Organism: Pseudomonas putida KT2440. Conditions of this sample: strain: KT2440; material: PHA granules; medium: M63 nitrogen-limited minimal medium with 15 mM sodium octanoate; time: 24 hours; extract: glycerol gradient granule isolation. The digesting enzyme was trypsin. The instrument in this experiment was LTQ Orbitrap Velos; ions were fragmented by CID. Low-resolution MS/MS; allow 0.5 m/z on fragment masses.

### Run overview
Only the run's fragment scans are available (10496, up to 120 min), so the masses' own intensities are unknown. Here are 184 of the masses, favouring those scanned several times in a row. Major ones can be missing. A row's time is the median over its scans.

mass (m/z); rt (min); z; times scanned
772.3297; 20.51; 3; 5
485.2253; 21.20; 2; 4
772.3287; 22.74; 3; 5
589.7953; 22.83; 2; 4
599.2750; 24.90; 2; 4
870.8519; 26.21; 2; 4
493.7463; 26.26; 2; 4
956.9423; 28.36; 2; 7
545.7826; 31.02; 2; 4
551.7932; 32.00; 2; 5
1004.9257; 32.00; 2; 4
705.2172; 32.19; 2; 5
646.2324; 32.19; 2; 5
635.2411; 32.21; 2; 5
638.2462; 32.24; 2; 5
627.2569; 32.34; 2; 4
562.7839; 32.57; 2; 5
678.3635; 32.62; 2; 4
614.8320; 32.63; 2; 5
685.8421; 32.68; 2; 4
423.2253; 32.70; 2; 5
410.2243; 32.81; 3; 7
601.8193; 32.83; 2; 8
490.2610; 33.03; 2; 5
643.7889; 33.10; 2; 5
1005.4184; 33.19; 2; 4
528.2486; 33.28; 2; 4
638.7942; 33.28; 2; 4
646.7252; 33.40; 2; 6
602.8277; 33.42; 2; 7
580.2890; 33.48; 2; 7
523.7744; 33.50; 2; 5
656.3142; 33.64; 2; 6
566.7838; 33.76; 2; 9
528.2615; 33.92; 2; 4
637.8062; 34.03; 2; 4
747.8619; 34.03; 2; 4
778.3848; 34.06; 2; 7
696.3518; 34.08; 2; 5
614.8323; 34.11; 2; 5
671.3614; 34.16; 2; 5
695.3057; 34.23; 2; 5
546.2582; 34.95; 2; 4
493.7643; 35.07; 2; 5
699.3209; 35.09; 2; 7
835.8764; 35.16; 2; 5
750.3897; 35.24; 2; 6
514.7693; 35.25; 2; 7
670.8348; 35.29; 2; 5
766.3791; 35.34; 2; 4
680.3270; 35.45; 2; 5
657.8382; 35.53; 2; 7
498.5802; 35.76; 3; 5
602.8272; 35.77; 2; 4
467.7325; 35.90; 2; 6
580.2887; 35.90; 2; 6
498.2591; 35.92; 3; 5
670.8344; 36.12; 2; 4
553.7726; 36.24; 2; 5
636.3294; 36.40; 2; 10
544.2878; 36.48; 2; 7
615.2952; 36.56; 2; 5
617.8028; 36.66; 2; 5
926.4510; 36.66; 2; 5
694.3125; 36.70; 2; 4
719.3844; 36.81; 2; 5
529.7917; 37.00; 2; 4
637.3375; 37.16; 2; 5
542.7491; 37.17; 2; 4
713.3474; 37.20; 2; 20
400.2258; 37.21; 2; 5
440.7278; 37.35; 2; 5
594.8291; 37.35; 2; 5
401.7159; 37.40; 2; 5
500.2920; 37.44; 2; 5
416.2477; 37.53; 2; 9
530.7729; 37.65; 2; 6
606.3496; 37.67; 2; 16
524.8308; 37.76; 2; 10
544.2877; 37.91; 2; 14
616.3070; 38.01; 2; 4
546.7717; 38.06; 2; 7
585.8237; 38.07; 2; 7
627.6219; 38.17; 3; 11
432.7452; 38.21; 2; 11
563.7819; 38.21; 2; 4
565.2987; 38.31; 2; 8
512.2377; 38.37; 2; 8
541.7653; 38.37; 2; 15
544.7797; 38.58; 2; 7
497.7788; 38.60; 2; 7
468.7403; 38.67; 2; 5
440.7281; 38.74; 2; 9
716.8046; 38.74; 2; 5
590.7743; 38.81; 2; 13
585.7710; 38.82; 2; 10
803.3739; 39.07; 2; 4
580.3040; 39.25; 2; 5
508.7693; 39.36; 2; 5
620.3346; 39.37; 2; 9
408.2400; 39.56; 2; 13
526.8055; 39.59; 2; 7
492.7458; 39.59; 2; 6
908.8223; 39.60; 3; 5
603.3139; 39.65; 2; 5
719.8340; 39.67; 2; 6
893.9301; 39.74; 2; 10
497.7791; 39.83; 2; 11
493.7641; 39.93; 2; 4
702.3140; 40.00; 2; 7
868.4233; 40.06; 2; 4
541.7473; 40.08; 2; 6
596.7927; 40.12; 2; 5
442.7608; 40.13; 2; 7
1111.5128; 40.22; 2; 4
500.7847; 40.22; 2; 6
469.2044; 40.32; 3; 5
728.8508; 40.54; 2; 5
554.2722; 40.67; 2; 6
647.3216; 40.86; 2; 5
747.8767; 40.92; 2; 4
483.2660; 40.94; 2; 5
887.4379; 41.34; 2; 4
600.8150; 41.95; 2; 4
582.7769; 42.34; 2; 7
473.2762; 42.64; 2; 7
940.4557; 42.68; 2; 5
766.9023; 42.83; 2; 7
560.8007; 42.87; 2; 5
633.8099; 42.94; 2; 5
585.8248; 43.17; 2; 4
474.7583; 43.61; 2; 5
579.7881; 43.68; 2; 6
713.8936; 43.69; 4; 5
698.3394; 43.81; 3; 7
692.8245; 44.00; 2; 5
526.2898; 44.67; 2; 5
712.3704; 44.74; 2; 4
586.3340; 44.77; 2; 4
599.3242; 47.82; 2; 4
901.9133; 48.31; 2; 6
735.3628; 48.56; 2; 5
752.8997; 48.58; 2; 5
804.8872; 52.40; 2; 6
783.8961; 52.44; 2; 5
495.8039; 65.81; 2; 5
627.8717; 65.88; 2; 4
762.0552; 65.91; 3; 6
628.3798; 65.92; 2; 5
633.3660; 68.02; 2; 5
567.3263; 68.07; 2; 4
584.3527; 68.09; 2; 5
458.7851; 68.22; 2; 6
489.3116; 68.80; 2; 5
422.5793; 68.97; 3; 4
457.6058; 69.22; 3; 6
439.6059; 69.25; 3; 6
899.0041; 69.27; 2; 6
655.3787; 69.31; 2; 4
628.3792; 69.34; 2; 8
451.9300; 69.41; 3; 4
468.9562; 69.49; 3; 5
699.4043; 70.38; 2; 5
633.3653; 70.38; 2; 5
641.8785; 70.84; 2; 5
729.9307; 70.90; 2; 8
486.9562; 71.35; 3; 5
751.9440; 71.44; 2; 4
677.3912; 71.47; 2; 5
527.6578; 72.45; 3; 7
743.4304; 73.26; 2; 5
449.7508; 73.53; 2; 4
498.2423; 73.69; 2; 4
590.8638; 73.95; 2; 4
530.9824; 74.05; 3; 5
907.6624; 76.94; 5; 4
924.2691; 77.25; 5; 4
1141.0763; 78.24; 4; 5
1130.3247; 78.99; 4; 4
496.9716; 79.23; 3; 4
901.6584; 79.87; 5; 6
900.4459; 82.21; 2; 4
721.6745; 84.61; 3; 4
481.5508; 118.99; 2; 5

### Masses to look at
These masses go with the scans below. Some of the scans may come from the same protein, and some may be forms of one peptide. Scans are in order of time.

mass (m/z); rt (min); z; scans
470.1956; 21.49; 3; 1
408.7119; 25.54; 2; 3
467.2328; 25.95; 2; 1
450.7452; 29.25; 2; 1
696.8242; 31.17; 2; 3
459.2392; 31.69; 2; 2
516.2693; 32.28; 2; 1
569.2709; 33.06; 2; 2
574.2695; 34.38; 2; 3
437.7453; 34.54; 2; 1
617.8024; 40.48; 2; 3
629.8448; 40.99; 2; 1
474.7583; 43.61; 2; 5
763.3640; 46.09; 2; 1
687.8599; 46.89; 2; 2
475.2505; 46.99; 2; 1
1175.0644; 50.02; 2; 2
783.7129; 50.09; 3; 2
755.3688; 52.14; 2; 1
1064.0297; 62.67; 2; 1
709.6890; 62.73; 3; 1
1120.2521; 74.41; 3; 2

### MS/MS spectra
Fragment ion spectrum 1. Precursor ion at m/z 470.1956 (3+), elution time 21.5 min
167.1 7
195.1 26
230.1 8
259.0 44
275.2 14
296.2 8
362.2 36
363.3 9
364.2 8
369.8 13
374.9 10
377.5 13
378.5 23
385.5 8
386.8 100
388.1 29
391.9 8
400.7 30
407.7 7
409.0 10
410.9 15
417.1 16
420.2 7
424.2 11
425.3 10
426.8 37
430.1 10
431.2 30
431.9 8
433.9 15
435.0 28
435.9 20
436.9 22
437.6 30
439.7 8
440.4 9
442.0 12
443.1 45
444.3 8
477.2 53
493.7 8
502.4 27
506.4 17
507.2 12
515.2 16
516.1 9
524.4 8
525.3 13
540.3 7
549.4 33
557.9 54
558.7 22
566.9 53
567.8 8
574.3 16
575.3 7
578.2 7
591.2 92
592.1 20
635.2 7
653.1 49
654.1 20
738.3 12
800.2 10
Putative peptide: EM[+15.9949]EHQFNDSGAK - very high
From: Long-chain-fatty-acid--CoA ligase (fadD-I, Q88EB7)
What each peak is: 591.2 is y6+; 477.2 is y5+; 566.9 is y10++; 653.1 is b5-H2O+; 259.0 is b2-H2O+; 362.2 is y4+; 400.7 is b6-H2O++; 388.1 is b3-H2O+; 502.4 is y9++; 592.1 is y6+ iso1; 654.1 is b5-H2O+ iso1; 515.2 is b8-H2O++ or a4+; 433.9 is y8++; 275.2 is y3+; 369.8 is y7++; 738.3 is y7+; 363.3 is y4+ iso1; 524.4 is b8++; 296.2 is y6++

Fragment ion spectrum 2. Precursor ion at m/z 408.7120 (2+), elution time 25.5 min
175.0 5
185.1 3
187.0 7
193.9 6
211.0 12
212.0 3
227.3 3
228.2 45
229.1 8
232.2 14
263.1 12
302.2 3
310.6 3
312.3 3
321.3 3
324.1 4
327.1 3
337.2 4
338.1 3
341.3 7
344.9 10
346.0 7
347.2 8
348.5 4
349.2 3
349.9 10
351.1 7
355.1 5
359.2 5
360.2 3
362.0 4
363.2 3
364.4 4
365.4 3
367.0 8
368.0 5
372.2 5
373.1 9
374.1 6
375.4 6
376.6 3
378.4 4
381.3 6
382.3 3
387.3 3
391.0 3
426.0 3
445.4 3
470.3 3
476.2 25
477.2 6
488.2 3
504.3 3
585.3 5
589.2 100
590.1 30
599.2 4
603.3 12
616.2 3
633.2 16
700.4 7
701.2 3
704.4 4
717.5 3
Putative peptide: VQLEDGR - very high
From: Membrane-bound lytic murein transglycosylase A (PP_4971, Q88D56)
What each peak is: 589.2 is y5+; 228.2 is b2+; 590.1 is y5+ iso1; 476.2 is y4+; 232.2 is y2+; 211.0 is b2-NH3+; 347.2 is y3+; 341.3 is b3+; 477.2 is y4+ iso1; 585.3 is b5+; 470.3 is b4+; 717.5 is y6+

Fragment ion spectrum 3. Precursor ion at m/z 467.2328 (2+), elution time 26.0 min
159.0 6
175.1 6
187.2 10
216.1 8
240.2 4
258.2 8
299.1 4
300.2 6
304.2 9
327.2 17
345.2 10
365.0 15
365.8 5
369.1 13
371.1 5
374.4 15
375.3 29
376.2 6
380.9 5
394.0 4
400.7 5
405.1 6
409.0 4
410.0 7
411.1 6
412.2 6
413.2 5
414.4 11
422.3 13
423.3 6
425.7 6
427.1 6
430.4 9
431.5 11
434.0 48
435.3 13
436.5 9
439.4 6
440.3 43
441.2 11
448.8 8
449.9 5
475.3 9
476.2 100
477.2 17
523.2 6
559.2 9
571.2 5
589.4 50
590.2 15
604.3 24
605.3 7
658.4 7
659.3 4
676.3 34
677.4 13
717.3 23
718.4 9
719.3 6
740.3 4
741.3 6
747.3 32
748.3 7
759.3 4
Putative peptide: ADASLTAER - very high
From: DUF560 domain-containing protein (PP_5587, A0A140FWD5)
What each peak is: 476.2 is y4+; 589.4 is y5+; 440.3 is b5-H2O+; 676.3 is y6+; 747.3 is y7+; 375.3 is y3+; 477.2 is y4+ iso1; 327.2 is b4-H2O+; 374.4 is y7++; 590.2 is y5+ iso1; 677.4 is y6+ iso1; 441.2 is b5-H2O+ iso1; 345.2 is b4+; 187.2 is b2+; 304.2 is y2+; 559.2 is b6+; 258.2 is b3+; 748.3 is y7+ iso1; 658.4 is y6-H2O+; 376.2 is y3+ iso1; 741.3 is b8-H2O+; 175.1 is y1+; 159.0 is a2+; 240.2 is b3-H2O+

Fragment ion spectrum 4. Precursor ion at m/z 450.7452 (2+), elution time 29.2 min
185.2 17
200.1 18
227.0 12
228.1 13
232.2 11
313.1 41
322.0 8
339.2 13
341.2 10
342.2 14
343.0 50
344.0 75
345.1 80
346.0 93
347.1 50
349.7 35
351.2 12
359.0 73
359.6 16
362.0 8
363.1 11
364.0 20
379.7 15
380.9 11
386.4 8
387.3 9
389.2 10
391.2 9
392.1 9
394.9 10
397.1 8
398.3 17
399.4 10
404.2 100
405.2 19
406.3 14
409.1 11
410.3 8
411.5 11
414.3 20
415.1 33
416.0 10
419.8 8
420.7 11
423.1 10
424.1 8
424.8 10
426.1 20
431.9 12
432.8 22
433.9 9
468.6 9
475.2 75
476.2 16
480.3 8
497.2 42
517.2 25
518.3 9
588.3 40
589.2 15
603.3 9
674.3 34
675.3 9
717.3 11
Putative peptide: LAQLAGN[+0.9840]GR - high
From: Acyl-homoserine lactone acylase QuiP (quiP, Q88NU6)
What each peak is: 404.2 is y4+; 475.2 is y5+; 359.0 is y7++; 497.2 is b5+; 313.1 is b3+; 588.3 is y6+; 426.1 is b4+; 405.2 is y4+ iso1; 185.2 is b2+; 476.2 is y5+ iso1; 589.2 is y6+ iso1; 232.2 is y2+; 480.3 is b5-NH3+

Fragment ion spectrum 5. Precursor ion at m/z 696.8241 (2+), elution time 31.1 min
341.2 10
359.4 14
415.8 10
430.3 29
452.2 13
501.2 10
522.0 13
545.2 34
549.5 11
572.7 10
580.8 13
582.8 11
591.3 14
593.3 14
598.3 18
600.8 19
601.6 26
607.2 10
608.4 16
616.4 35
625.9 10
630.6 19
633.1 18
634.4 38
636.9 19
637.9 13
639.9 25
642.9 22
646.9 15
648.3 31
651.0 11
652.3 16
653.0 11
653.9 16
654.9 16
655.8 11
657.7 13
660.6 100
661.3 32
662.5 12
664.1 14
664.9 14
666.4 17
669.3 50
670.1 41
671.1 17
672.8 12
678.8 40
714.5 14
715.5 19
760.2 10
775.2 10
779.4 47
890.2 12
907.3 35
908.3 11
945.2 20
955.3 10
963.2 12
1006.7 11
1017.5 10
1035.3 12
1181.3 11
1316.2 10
Putative peptide: QSAAQQYADASPR - very high
From: Acyl-homoserine lactone acylase QuiP (quiP, Q88NU6)
What each peak is: 779.4 is y7+; 907.3 is y8+; 616.4 is y6+; 545.2 is y5+; 430.3 is y4+; 598.3 is y6-H2O+; 633.1 is y12++; 359.4 is y3+; 1035.3 is y9+; 908.3 is y8+ iso1; 341.2 is b4-NH3+ or y3-H2O+; 1017.5 is b10-NH3+ or y9-H2O+

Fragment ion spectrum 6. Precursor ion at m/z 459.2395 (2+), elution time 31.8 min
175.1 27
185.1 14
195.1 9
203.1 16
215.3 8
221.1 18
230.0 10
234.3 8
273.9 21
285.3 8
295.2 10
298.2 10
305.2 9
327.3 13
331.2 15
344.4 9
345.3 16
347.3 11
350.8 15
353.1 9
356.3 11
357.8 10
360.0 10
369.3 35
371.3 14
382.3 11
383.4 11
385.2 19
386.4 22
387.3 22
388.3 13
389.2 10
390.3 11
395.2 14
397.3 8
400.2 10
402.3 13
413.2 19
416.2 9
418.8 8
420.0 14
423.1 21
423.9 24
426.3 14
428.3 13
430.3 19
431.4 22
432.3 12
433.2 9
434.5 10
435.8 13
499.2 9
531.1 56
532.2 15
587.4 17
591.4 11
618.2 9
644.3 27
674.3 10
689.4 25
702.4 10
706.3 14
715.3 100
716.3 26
Putative peptide: AMALAEPSK - very high
From: Universal stress protein (PP_2132, Q88L05)
What each peak is: 715.3 is y7+; 531.1 is y5+; 369.3 is b4-H2O+; 644.3 is y6+; 175.1 is a2+; 716.3 is y7+ iso1; 273.9 is b3+; 203.1 is b2+; 331.2 is y3+; 532.2 is y5+ iso1; 185.1 is b2-H2O+

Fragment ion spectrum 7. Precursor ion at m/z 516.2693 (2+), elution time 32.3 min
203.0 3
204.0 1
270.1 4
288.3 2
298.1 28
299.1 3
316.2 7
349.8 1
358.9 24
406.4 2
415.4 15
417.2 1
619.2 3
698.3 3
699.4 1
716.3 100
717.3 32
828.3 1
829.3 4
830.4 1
Putative peptide: DSLPTTNVGK - very high
From: Long-chain-fatty-acid--CoA ligase (fadD-I, Q88EB7)
What each peak is: 716.3 is y7+; 717.3 is y7+ iso1; 298.1 is b3-H2O+; 358.9 is y7++; 415.4 is y8++; 316.2 is b3+; 829.3 is y8+; 698.3 is y7-H2O+; 619.2 is y6+; 203.0 is b2+; 204.0 is y2+; 417.2 is y4+; 828.3 is b8+; 830.4 is y8+ iso1

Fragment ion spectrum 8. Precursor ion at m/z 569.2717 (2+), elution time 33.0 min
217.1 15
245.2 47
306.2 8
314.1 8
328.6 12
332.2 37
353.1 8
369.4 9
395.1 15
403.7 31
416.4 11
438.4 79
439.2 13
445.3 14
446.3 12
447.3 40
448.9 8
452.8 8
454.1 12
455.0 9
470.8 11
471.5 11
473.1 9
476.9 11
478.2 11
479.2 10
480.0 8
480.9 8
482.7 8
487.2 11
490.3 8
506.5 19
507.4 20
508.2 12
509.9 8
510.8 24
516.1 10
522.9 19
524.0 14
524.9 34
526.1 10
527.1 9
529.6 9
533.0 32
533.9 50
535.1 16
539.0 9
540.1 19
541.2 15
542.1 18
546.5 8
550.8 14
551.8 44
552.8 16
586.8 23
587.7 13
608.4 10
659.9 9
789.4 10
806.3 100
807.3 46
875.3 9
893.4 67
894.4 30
Putative peptide: DESPTYINAK - very high
From: LPS-assembly protein LptD (lptD, A5VXJ8)
What each peak is: 806.3 is y7+ or b7+; 893.4 is y8+; 245.2 is b2+; 447.3 is y8++; 332.2 is y3+ or b3+; 403.7 is y7++; 894.4 is y8+ iso1; 217.1 is a2+; 445.3 is y4+; 608.4 is y5+; 314.1 is b3-H2O+

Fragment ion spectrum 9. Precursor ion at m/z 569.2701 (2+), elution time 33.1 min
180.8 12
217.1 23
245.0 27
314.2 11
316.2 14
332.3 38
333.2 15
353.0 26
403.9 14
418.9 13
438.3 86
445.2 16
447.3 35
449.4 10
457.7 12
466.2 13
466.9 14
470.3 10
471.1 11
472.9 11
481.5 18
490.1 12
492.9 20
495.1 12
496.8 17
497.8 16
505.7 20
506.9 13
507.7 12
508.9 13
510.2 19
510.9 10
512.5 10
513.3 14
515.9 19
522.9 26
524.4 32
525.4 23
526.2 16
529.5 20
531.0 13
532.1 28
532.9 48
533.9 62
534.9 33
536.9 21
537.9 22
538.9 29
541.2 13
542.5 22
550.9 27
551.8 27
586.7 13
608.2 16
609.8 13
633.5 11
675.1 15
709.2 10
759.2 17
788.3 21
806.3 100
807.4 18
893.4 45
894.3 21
Same precursor as scan 8 and at about the same time. Recurring here: scan 8's b2+, y4+, y5+, y7++, y8+ and y8++.
Putative peptide: DESPTYINAK - very high
From: LPS-assembly protein LptD (lptD, A5VXJ8)
What each peak is: 806.3 is y7+ or b7+; 893.4 is y8+; 332.3 is y3+; 447.3 is y8++; 245.0 is b2+; 217.1 is a2+; 788.3 is b7-H2O+ or y7-H2O+; 894.3 is y8+ iso1; 445.2 is y4+; 608.2 is y5+; 403.9 is y7++; 314.2 is y3-H2O+ or b3-H2O+; 709.2 is y6+

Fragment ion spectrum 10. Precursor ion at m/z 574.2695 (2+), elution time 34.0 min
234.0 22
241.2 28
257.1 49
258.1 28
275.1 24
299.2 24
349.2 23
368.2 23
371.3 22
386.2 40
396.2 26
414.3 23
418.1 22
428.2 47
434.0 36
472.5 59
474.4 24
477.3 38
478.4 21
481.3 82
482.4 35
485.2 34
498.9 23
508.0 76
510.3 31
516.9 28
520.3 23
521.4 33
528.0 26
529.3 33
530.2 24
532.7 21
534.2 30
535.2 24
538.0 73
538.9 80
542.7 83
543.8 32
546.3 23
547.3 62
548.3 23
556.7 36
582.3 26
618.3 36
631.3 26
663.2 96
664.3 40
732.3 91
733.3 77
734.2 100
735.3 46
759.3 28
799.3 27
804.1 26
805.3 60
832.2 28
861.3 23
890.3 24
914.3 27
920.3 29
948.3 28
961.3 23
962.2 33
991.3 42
Putative peptide: VGADAAWQDSK - very high
From: DUF560 domain-containing protein (PP_5587, A0A140FWD5)
What each peak is: 734.2 is y6+; 663.2 is y5+; 805.3 is y7+; 735.3 is y6+ iso1; 991.3 is y9+; 664.3 is y5+ iso1; 477.3 is y4+; 485.2 is b6+; 920.3 is y8+; 914.3 is b9+; 799.3 is b8+; 396.2 is b5-H2O+; 414.3 is b5+; 349.2 is y3+; 234.0 is y2+

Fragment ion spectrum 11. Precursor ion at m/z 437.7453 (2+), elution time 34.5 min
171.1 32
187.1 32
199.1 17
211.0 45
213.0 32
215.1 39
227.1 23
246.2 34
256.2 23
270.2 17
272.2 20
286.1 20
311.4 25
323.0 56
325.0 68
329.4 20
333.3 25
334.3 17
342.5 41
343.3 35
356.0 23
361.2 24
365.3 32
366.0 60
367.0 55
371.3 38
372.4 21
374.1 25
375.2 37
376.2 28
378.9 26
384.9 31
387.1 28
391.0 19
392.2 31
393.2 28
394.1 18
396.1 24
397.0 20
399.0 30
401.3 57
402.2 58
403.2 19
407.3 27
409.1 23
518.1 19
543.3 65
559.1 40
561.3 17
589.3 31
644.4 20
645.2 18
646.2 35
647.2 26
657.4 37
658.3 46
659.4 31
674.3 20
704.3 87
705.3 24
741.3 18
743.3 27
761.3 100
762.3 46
Putative peptide: LGDTIEVK - very high
From: Ribonuclease R (rnr, Q88DE6)
What each peak is: 761.3 is y7+; 704.3 is y6+; 762.3 is y7+ iso1; 375.2 is y3+; 246.2 is y2+; 171.1 is b2+; 589.3 is y5+; 387.1 is b4+; 705.3 is y6+ iso1; 286.1 is b3+

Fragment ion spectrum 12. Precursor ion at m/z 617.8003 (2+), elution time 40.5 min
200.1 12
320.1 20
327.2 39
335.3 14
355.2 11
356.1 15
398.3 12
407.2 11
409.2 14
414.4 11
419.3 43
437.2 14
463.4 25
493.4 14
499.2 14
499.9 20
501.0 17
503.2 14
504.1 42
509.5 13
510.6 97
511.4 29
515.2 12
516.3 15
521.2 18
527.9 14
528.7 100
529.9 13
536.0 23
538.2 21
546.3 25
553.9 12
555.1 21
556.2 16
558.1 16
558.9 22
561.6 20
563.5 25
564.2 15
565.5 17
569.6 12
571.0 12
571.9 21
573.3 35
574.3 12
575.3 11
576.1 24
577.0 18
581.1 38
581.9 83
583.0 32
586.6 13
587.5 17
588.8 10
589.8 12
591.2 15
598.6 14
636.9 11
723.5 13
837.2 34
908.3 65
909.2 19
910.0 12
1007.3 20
Putative peptide: NLVANM[+15.9949]LQC[+57.0215]R - very high
From: Long-chain-fatty-acid--CoA ligase (fadD-I, Q88EB7)
What each peak is: 908.3 is y7+; 419.3 is y6++; 504.1 is y8++; 327.2 is b3+; 837.2 is y6+; 576.1 is y4+; 1007.3 is y8+; 909.2 is y7+ iso1; 558.1 is y4-H2O+; 398.3 is b4+; 200.1 is a2+

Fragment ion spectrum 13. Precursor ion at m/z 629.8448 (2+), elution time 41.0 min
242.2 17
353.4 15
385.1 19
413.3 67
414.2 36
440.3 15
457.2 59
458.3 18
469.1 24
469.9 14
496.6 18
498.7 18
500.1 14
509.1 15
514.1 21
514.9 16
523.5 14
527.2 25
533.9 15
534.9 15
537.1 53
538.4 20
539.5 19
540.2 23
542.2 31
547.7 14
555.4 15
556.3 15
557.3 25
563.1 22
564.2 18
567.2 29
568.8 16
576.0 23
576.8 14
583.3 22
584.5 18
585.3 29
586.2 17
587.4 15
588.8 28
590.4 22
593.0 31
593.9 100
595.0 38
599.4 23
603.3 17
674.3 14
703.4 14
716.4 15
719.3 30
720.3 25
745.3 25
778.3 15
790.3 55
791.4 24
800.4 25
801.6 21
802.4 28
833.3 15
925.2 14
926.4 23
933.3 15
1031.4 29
Putative peptide: VQAGIAYVPQGR - high
From: Urea ABC transporter, ATP-binding protein (urtE, Q88DI0)
What each peak is: 457.2 is y4+; 790.3 is y7+; 719.3 is y6+; 1031.4 is y10+; 802.4 is b8+; 791.4 is y7+ iso1; 469.1 is b5+; 540.2 is b6+; 458.3 is y4+ iso1; 556.3 is y5+; 703.4 is b7+

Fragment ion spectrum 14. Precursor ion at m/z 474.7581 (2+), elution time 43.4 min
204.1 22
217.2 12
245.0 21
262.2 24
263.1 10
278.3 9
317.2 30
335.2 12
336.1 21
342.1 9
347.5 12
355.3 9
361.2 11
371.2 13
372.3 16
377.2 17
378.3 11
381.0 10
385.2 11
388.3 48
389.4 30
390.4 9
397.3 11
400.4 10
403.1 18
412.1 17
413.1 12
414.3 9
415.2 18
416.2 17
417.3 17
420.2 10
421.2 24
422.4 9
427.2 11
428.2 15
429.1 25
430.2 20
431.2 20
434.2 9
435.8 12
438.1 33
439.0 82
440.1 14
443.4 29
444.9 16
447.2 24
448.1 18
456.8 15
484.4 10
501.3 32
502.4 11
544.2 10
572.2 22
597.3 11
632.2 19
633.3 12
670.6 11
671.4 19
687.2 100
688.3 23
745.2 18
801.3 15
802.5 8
Putative peptide: FNDALALGK - very high
From: Long-chain-fatty-acid--CoA ligase (fadD-I, Q88EB7)
What each peak is: 687.2 is y7+; 388.3 is y4+; 501.3 is y5+; 317.2 is y3+; 262.2 is b2+; 688.3 is y7+ iso1; 572.2 is y6+; 204.1 is y2+; 245.0 is b2-NH3+; 632.2 is b6+; 745.2 is b7+; 377.2 is b3+; 801.3 is y8+; 502.4 is y5+ iso1; 544.2 is b5-NH3+; 802.5 is y8+ iso1

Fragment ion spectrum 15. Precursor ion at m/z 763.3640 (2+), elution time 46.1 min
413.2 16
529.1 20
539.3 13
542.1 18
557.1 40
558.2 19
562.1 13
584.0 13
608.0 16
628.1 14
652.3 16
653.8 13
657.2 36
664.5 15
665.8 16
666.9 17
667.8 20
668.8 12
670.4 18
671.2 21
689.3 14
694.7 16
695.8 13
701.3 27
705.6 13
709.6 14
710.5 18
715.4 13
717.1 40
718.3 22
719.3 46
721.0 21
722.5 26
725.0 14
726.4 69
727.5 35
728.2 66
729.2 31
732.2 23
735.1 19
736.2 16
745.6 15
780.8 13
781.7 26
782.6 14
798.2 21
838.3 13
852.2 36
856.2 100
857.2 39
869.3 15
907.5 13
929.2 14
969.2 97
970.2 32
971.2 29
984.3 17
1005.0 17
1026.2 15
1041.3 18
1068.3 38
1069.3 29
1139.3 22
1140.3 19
Putative peptide: TGDIAVIQADGYM[+15.9949]R - very high
From: Long-chain-fatty-acid--CoA ligase (fadD-I, Q88EB7)
What each peak is: 856.2 is y7+; 969.2 is y8+; 728.2 is y6+; 557.1 is b6+; 857.2 is y7+ iso1; 1068.3 is y9+; 657.2 is y5+; 970.2 is y8+ iso1; 729.2 is y6+ iso1; 1069.3 is y9+ iso1; 1139.3 is y10+; 798.2 is b8+; 529.1 is a6+; 558.2 is b6+ iso1; 1140.3 is y10+ iso1; 1041.3 is b11+; 670.4 is b7+; 542.1 is y4+; 984.3 is b10+; 652.3 is b7-H2O+; 869.3 is b9+

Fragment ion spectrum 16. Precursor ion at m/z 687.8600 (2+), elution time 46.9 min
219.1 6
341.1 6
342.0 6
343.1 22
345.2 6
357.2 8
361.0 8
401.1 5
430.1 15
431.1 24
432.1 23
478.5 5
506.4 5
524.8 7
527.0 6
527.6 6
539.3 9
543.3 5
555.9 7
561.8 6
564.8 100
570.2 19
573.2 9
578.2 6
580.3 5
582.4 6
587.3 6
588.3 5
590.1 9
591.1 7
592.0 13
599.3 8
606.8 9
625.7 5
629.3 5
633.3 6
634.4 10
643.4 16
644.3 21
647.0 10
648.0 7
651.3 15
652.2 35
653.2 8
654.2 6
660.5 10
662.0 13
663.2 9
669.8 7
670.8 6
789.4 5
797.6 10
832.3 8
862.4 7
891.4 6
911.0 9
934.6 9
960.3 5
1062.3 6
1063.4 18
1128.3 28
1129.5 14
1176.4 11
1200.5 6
Putative peptide: M[+15.9949]VPAYNLPQAVR - moderate
From: Long-chain-fatty-acid--CoA ligase (fadD-I, Q88EB7), if the peptide is right
What each peak is: 564.8 is y10++; 1128.3 is y10+; 570.2 is y5+; 1129.5 is y10+ iso1; 345.2 is y3+; 1200.5 is b11+; 219.1 is a2+; 578.2 is b5+; 960.3 is y8+

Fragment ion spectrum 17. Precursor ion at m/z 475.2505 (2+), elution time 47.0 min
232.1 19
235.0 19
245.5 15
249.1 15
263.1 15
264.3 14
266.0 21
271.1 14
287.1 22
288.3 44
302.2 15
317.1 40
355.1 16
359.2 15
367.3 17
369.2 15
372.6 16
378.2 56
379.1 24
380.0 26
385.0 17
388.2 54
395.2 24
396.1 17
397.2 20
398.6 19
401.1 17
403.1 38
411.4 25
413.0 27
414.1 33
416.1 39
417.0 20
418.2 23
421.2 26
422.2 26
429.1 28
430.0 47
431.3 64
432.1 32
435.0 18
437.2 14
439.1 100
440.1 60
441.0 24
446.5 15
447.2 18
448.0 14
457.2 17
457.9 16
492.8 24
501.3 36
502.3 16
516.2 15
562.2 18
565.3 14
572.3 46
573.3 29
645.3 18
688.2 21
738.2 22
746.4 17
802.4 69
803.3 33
Relative to scan 14, the neutral mass is about 0.98 Da heavier. The peaks in common include that scan's y3+, y4+, y5+ and y6+.
Putative peptide: FN[+0.9840]DALALGK - very high
From: Long-chain-fatty-acid--CoA ligase (fadD-I, Q88EB7)
What each peak is: 802.4 is y8+; 378.2 is b3+; 388.2 is y4+; 572.3 is y6+; 317.1 is y3+; 501.3 is y5+; 235.0 is a2+; 562.2 is b5+; 746.4 is b7+; 502.3 is y5+ iso1; 263.1 is b2+

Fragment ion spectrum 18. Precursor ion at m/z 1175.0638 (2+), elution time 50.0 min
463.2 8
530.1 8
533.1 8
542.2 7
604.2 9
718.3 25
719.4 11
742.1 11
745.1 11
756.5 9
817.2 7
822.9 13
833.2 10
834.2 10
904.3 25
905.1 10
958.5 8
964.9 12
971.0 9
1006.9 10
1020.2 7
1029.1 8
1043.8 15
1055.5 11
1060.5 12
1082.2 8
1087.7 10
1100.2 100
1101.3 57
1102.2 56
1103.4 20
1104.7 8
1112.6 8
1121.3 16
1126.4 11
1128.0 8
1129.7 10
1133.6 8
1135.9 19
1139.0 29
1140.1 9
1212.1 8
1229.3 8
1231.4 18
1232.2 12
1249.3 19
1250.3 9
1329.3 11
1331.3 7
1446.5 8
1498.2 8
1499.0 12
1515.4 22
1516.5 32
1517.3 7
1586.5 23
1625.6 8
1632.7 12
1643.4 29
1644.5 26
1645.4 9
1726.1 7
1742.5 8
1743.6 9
Putative peptide: SSFVSVVGAGETQPVADNATAEGR - very high
From: OmpA family protein (PP_1121, Q88NT3)
What each peak is: 1100.2 is y11+; 1101.3 is y11+ iso1; 1516.5 is b16+; 1643.4 is y17+; 1644.5 is y17+ iso1; 904.3 is y9+; 718.3 is y7+; 1586.5 is y16+; 1515.4 is y15+; 1249.3 is b13+; 1231.4 is b13-H2O+; 1121.3 is b12+; 964.9 is y20++; 1232.2 is b13-H2O+ iso1; 719.4 is y7+ iso1; 1329.3 is y13+; 745.1 is b8-H2O+; 1087.7 is y22++; 834.2 is b9+; 905.1 is y9+ iso1; 833.2 is y8+; 1743.6 is y18+ iso1; 604.2 is y6+; 1250.3 is b13+ iso1; 1742.5 is y18+; 1082.2 is y11-H2O+; 1625.6 is y17-H2O+; 533.1 is y5+; 1020.2 is b11+; 817.2 is b9-NH3+; 1517.3 is b16+ iso1

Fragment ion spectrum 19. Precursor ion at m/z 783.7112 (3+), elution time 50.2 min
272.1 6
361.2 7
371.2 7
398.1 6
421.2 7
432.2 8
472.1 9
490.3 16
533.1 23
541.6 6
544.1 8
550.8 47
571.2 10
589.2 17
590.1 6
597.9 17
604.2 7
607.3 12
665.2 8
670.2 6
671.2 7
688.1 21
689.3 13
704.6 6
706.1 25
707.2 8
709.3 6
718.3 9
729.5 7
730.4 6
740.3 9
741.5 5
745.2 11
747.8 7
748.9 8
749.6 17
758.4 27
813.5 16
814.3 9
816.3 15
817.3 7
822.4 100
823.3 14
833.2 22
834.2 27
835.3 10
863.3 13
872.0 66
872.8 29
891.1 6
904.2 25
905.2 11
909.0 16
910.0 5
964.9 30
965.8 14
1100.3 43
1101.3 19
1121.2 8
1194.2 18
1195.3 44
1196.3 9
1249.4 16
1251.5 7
Same neutral mass as scan 18, in a different charge state and at about the same time. Shared peaks include scan 18's b13+, y5+, y6+, y7+, y8+, y9+, y11+ and y20++.
Putative peptide: SSFVSVVGAGETQPVADNATAEGR - very high
From: OmpA family protein (PP_1121, Q88NT3)
What each peak is: 822.4 is y17++; 872.0 is y18++; 550.8 is y11++; 1100.3 is y11+; 964.9 is y20++; 758.4 is y15++; 834.2 is b9+; 904.2 is y9+; 706.1 is b7+; 533.1 is y5+; 833.2 is y8+; 1101.3 is y11+ iso1; 589.2 is b6-H2O+; 1249.4 is b13+; 909.0 is b19++; 816.3 is b17++ or b9-H2O+; 607.3 is b6+; 745.2 is b8-H2O+; 905.2 is y9+ iso1; 835.3 is b9+ iso1; 718.3 is y7+; 707.2 is b7+ iso1; 604.2 is y6+; 729.5 is y14++; 590.1 is b6-H2O+ iso1; 891.1 is b10+

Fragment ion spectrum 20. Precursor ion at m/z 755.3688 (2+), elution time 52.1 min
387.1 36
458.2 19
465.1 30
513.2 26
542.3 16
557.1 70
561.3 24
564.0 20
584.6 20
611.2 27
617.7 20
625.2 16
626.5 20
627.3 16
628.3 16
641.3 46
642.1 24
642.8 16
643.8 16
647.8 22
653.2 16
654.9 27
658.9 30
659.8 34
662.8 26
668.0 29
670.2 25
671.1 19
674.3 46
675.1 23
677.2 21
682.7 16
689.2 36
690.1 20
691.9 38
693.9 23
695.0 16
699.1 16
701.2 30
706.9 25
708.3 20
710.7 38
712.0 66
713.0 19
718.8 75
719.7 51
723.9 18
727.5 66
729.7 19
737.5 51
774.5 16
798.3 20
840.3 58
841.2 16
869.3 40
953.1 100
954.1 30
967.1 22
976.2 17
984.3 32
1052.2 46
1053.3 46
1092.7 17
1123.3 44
Compared with scan 15, the neutral mass is about 15.99 Da lighter. Recurring here: that scan's b6+, b7+, b8+, b9+ and b10+. Shifted by that mass: scan 15's y5+ to 641.3, y6+ to 712.0, y7+ to 840.3, y8+ to 953.1, y9+ to 1052.2.
Putative peptide: TGDIAVIQADGYMR - very high
From: Long-chain-fatty-acid--CoA ligase (fadD-I, Q88EB7)
What each peak is: 953.1 is y8+; 557.1 is b6+; 712.0 is y6+; 840.3 is y7+; 641.3 is y5+; 1052.2 is y9+; 1123.3 is y10+; 869.3 is b9+; 387.1 is b4+; 984.3 is b10+; 954.1 is y8+ iso1; 670.2 is b7+; 642.1 is y5+ iso1; 798.3 is b8+; 458.2 is b5+; 713.0 is y6+ iso1; 841.2 is y7+ iso1

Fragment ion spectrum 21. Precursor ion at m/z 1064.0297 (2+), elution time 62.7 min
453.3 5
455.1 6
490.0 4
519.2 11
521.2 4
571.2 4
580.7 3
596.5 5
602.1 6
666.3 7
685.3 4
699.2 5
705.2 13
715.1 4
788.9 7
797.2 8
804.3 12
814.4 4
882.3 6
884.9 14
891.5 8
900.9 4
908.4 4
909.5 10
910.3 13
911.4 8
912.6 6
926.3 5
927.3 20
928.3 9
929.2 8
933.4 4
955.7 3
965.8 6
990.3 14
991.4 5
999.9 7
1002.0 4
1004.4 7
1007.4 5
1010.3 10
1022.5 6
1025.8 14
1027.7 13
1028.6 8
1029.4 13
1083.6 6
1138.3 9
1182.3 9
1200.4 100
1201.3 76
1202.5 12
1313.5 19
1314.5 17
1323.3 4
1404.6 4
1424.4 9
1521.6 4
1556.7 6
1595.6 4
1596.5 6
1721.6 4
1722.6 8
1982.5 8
Putative peptide: VIDDAGNELPLGEVGELC[+57.0215]VK - very high
From: Long-chain-fatty-acid--CoA ligase (fadD-I, Q88EB7)
What each peak is: 1200.4 is y11+; 1201.3 is y11+ iso1; 927.3 is b9+; 1313.5 is y12+; 1314.5 is y12+ iso1; 990.3 is y9+; 705.2 is y6+; 910.3 is b9-NH3+; 804.3 is y7+; 519.2 is y4+; 928.3 is b9+ iso1; 891.5 is y17-H2O++; 911.4 is b9-NH3+ iso1; 797.2 is b8-NH3+; 1556.7 is y14+; 1007.4 is b10-NH3+; 991.4 is y9+ iso1; 1721.6 is b17+; 685.3 is b7+; 933.4 is y8+; 1595.6 is y15-H2O+; 1404.6 is b14-H2O+; 571.2 is b6+

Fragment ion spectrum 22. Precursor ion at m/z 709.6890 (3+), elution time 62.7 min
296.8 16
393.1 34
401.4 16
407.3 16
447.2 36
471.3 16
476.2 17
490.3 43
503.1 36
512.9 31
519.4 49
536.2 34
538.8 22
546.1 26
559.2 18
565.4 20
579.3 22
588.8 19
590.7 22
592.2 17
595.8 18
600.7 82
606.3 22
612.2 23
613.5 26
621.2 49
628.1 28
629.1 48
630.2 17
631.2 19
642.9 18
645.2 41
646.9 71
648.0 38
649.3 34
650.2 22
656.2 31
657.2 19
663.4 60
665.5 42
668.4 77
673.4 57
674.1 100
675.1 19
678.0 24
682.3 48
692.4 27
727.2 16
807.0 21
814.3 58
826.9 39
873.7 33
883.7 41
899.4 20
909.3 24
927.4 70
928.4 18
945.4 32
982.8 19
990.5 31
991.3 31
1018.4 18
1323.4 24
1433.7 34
The same neutral mass as scan 21, in a different charge state and at about the same time. Shared peaks include that scan's b9+, y4+ and y9+.
Putative peptide: VIDDAGNELPLGEVGELC[+57.0215]VK - high
From: Long-chain-fatty-acid--CoA ligase (fadD-I, Q88EB7)
What each peak is: 600.7 is y11++; 927.4 is b9+; 814.3 is b8+; 519.4 is y4+; 991.3 is b19++; 512.9 is b10++; 990.5 is y9+; 909.3 is b9-H2O+; 1323.4 is b13+; 899.4 is a9+; 631.2 is y5-NH3+; 588.8 is b12-H2O++; 928.4 is b9+ iso1

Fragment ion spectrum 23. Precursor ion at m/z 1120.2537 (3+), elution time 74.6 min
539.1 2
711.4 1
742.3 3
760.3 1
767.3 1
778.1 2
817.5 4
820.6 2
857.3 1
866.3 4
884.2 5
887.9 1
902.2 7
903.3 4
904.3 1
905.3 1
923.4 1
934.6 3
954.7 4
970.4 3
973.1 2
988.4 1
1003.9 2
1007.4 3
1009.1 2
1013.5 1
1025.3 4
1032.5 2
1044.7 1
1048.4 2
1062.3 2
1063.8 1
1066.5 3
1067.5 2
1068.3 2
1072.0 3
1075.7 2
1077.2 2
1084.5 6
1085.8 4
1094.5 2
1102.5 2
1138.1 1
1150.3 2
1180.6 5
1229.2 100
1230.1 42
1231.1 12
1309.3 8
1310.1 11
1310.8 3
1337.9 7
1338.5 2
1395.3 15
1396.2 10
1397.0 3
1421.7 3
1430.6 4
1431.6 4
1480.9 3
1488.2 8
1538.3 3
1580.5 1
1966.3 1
Putative peptide: GVQVDAN[+0.9840]GC[+57.0215]PPEPVAVVEEVVVQKEEVIVIR - high
From: OmpA family protein (PP_1121, Q88NT3)
What each peak is: 1229.2 is y22++; 1395.3 is y25++; 1309.3 is y23++; 1488.2 is y27++; 1337.9 is y24++; 902.2 is b9+; 1180.6 is y21++; 903.3 is b9+ iso1; 742.3 is b8+

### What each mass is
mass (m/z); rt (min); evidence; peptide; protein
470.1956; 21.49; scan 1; EM[+15.9949]EHQFNDSGAK; fadD-I
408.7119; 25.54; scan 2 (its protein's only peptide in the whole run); VQLEDGR; Membrane-bound lytic murein transglycosylase A (Q88D56) (rests on one peptide)
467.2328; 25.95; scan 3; ADASLTAER; DUF560 domain-containing protein (A0A140FWD5)
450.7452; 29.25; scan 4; LAQLAGN[+0.9840]GR; quiP
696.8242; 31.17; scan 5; QSAAQQYADASPR; quiP
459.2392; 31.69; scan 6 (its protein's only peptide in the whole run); AMALAEPSK; Universal stress protein (Q88L05) (rests on one peptide)
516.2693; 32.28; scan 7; DSLPTTNVGK; fadD-I
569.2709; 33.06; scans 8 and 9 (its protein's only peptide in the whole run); DESPTYINAK; lptD (rests on one peptide)
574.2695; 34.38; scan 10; VGADAAWQDSK; DUF560 domain-containing protein (A0A140FWD5)
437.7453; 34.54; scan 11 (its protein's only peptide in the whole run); LGDTIEVK; rnr (rests on one peptide)
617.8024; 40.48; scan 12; NLVANM[+15.9949]LQC[+57.0215]R; fadD-I
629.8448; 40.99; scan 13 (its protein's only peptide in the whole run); VQAGIAYVPQGR; urtE (rests on one peptide)
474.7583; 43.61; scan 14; FNDALALGK; fadD-I
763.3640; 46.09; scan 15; TGDIAVIQADGYM[+15.9949]R; fadD-I
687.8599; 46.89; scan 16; M[+15.9949]VPAYNLPQAVR (uncertain); fadD-I, if the peptide is right
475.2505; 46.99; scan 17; FN[+0.9840]DALALGK; fadD-I
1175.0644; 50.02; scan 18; SSFVSVVGAGETQPVADNATAEGR; OmpA family protein (Q88NT3)
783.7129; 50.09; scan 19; SSFVSVVGAGETQPVADNATAEGR; OmpA family protein (Q88NT3)
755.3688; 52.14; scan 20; TGDIAVIQADGYMR; fadD-I
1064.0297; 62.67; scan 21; VIDDAGNELPLGEVGELC[+57.0215]VK; fadD-I
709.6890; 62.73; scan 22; VIDDAGNELPLGEVGELC[+57.0215]VK; fadD-I
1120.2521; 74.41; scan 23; GVQVDAN[+0.9840]GC[+57.0215]PPEPVAVVEEVVVQKEEVIVIR; OmpA family protein (Q88NT3)

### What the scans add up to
- Scans 1, 7, 12, 14, 15, 17, 20, 21 and 22: 6 peptides of Long-chain-fatty-acid--CoA ligase (fadD-I, Q88EB7). These scans cover residues 113-124, 187-195, 231-240, 391-410, 437-450 and 536-545 of its 565 residues. Scan 16 may belong here too.
- Scans 3 and 10: 2 peptides of DUF560 domain-containing protein (PP_5587, A0A140FWD5). These scans cover residues 266-274 and 304-314 of its 371 residues.
- Scans 4 and 5: 2 peptides of Acyl-homoserine lactone acylase QuiP (quiP, Q88NU6). These scans cover residues 122-134 and 523-531 of its 813 residues.
- Scans 18, 19 and 23: 2 peptides of OmpA family protein (PP_1121, Q88NT3). These scans cover residues 92-122 and 195-218 of its 230 residues.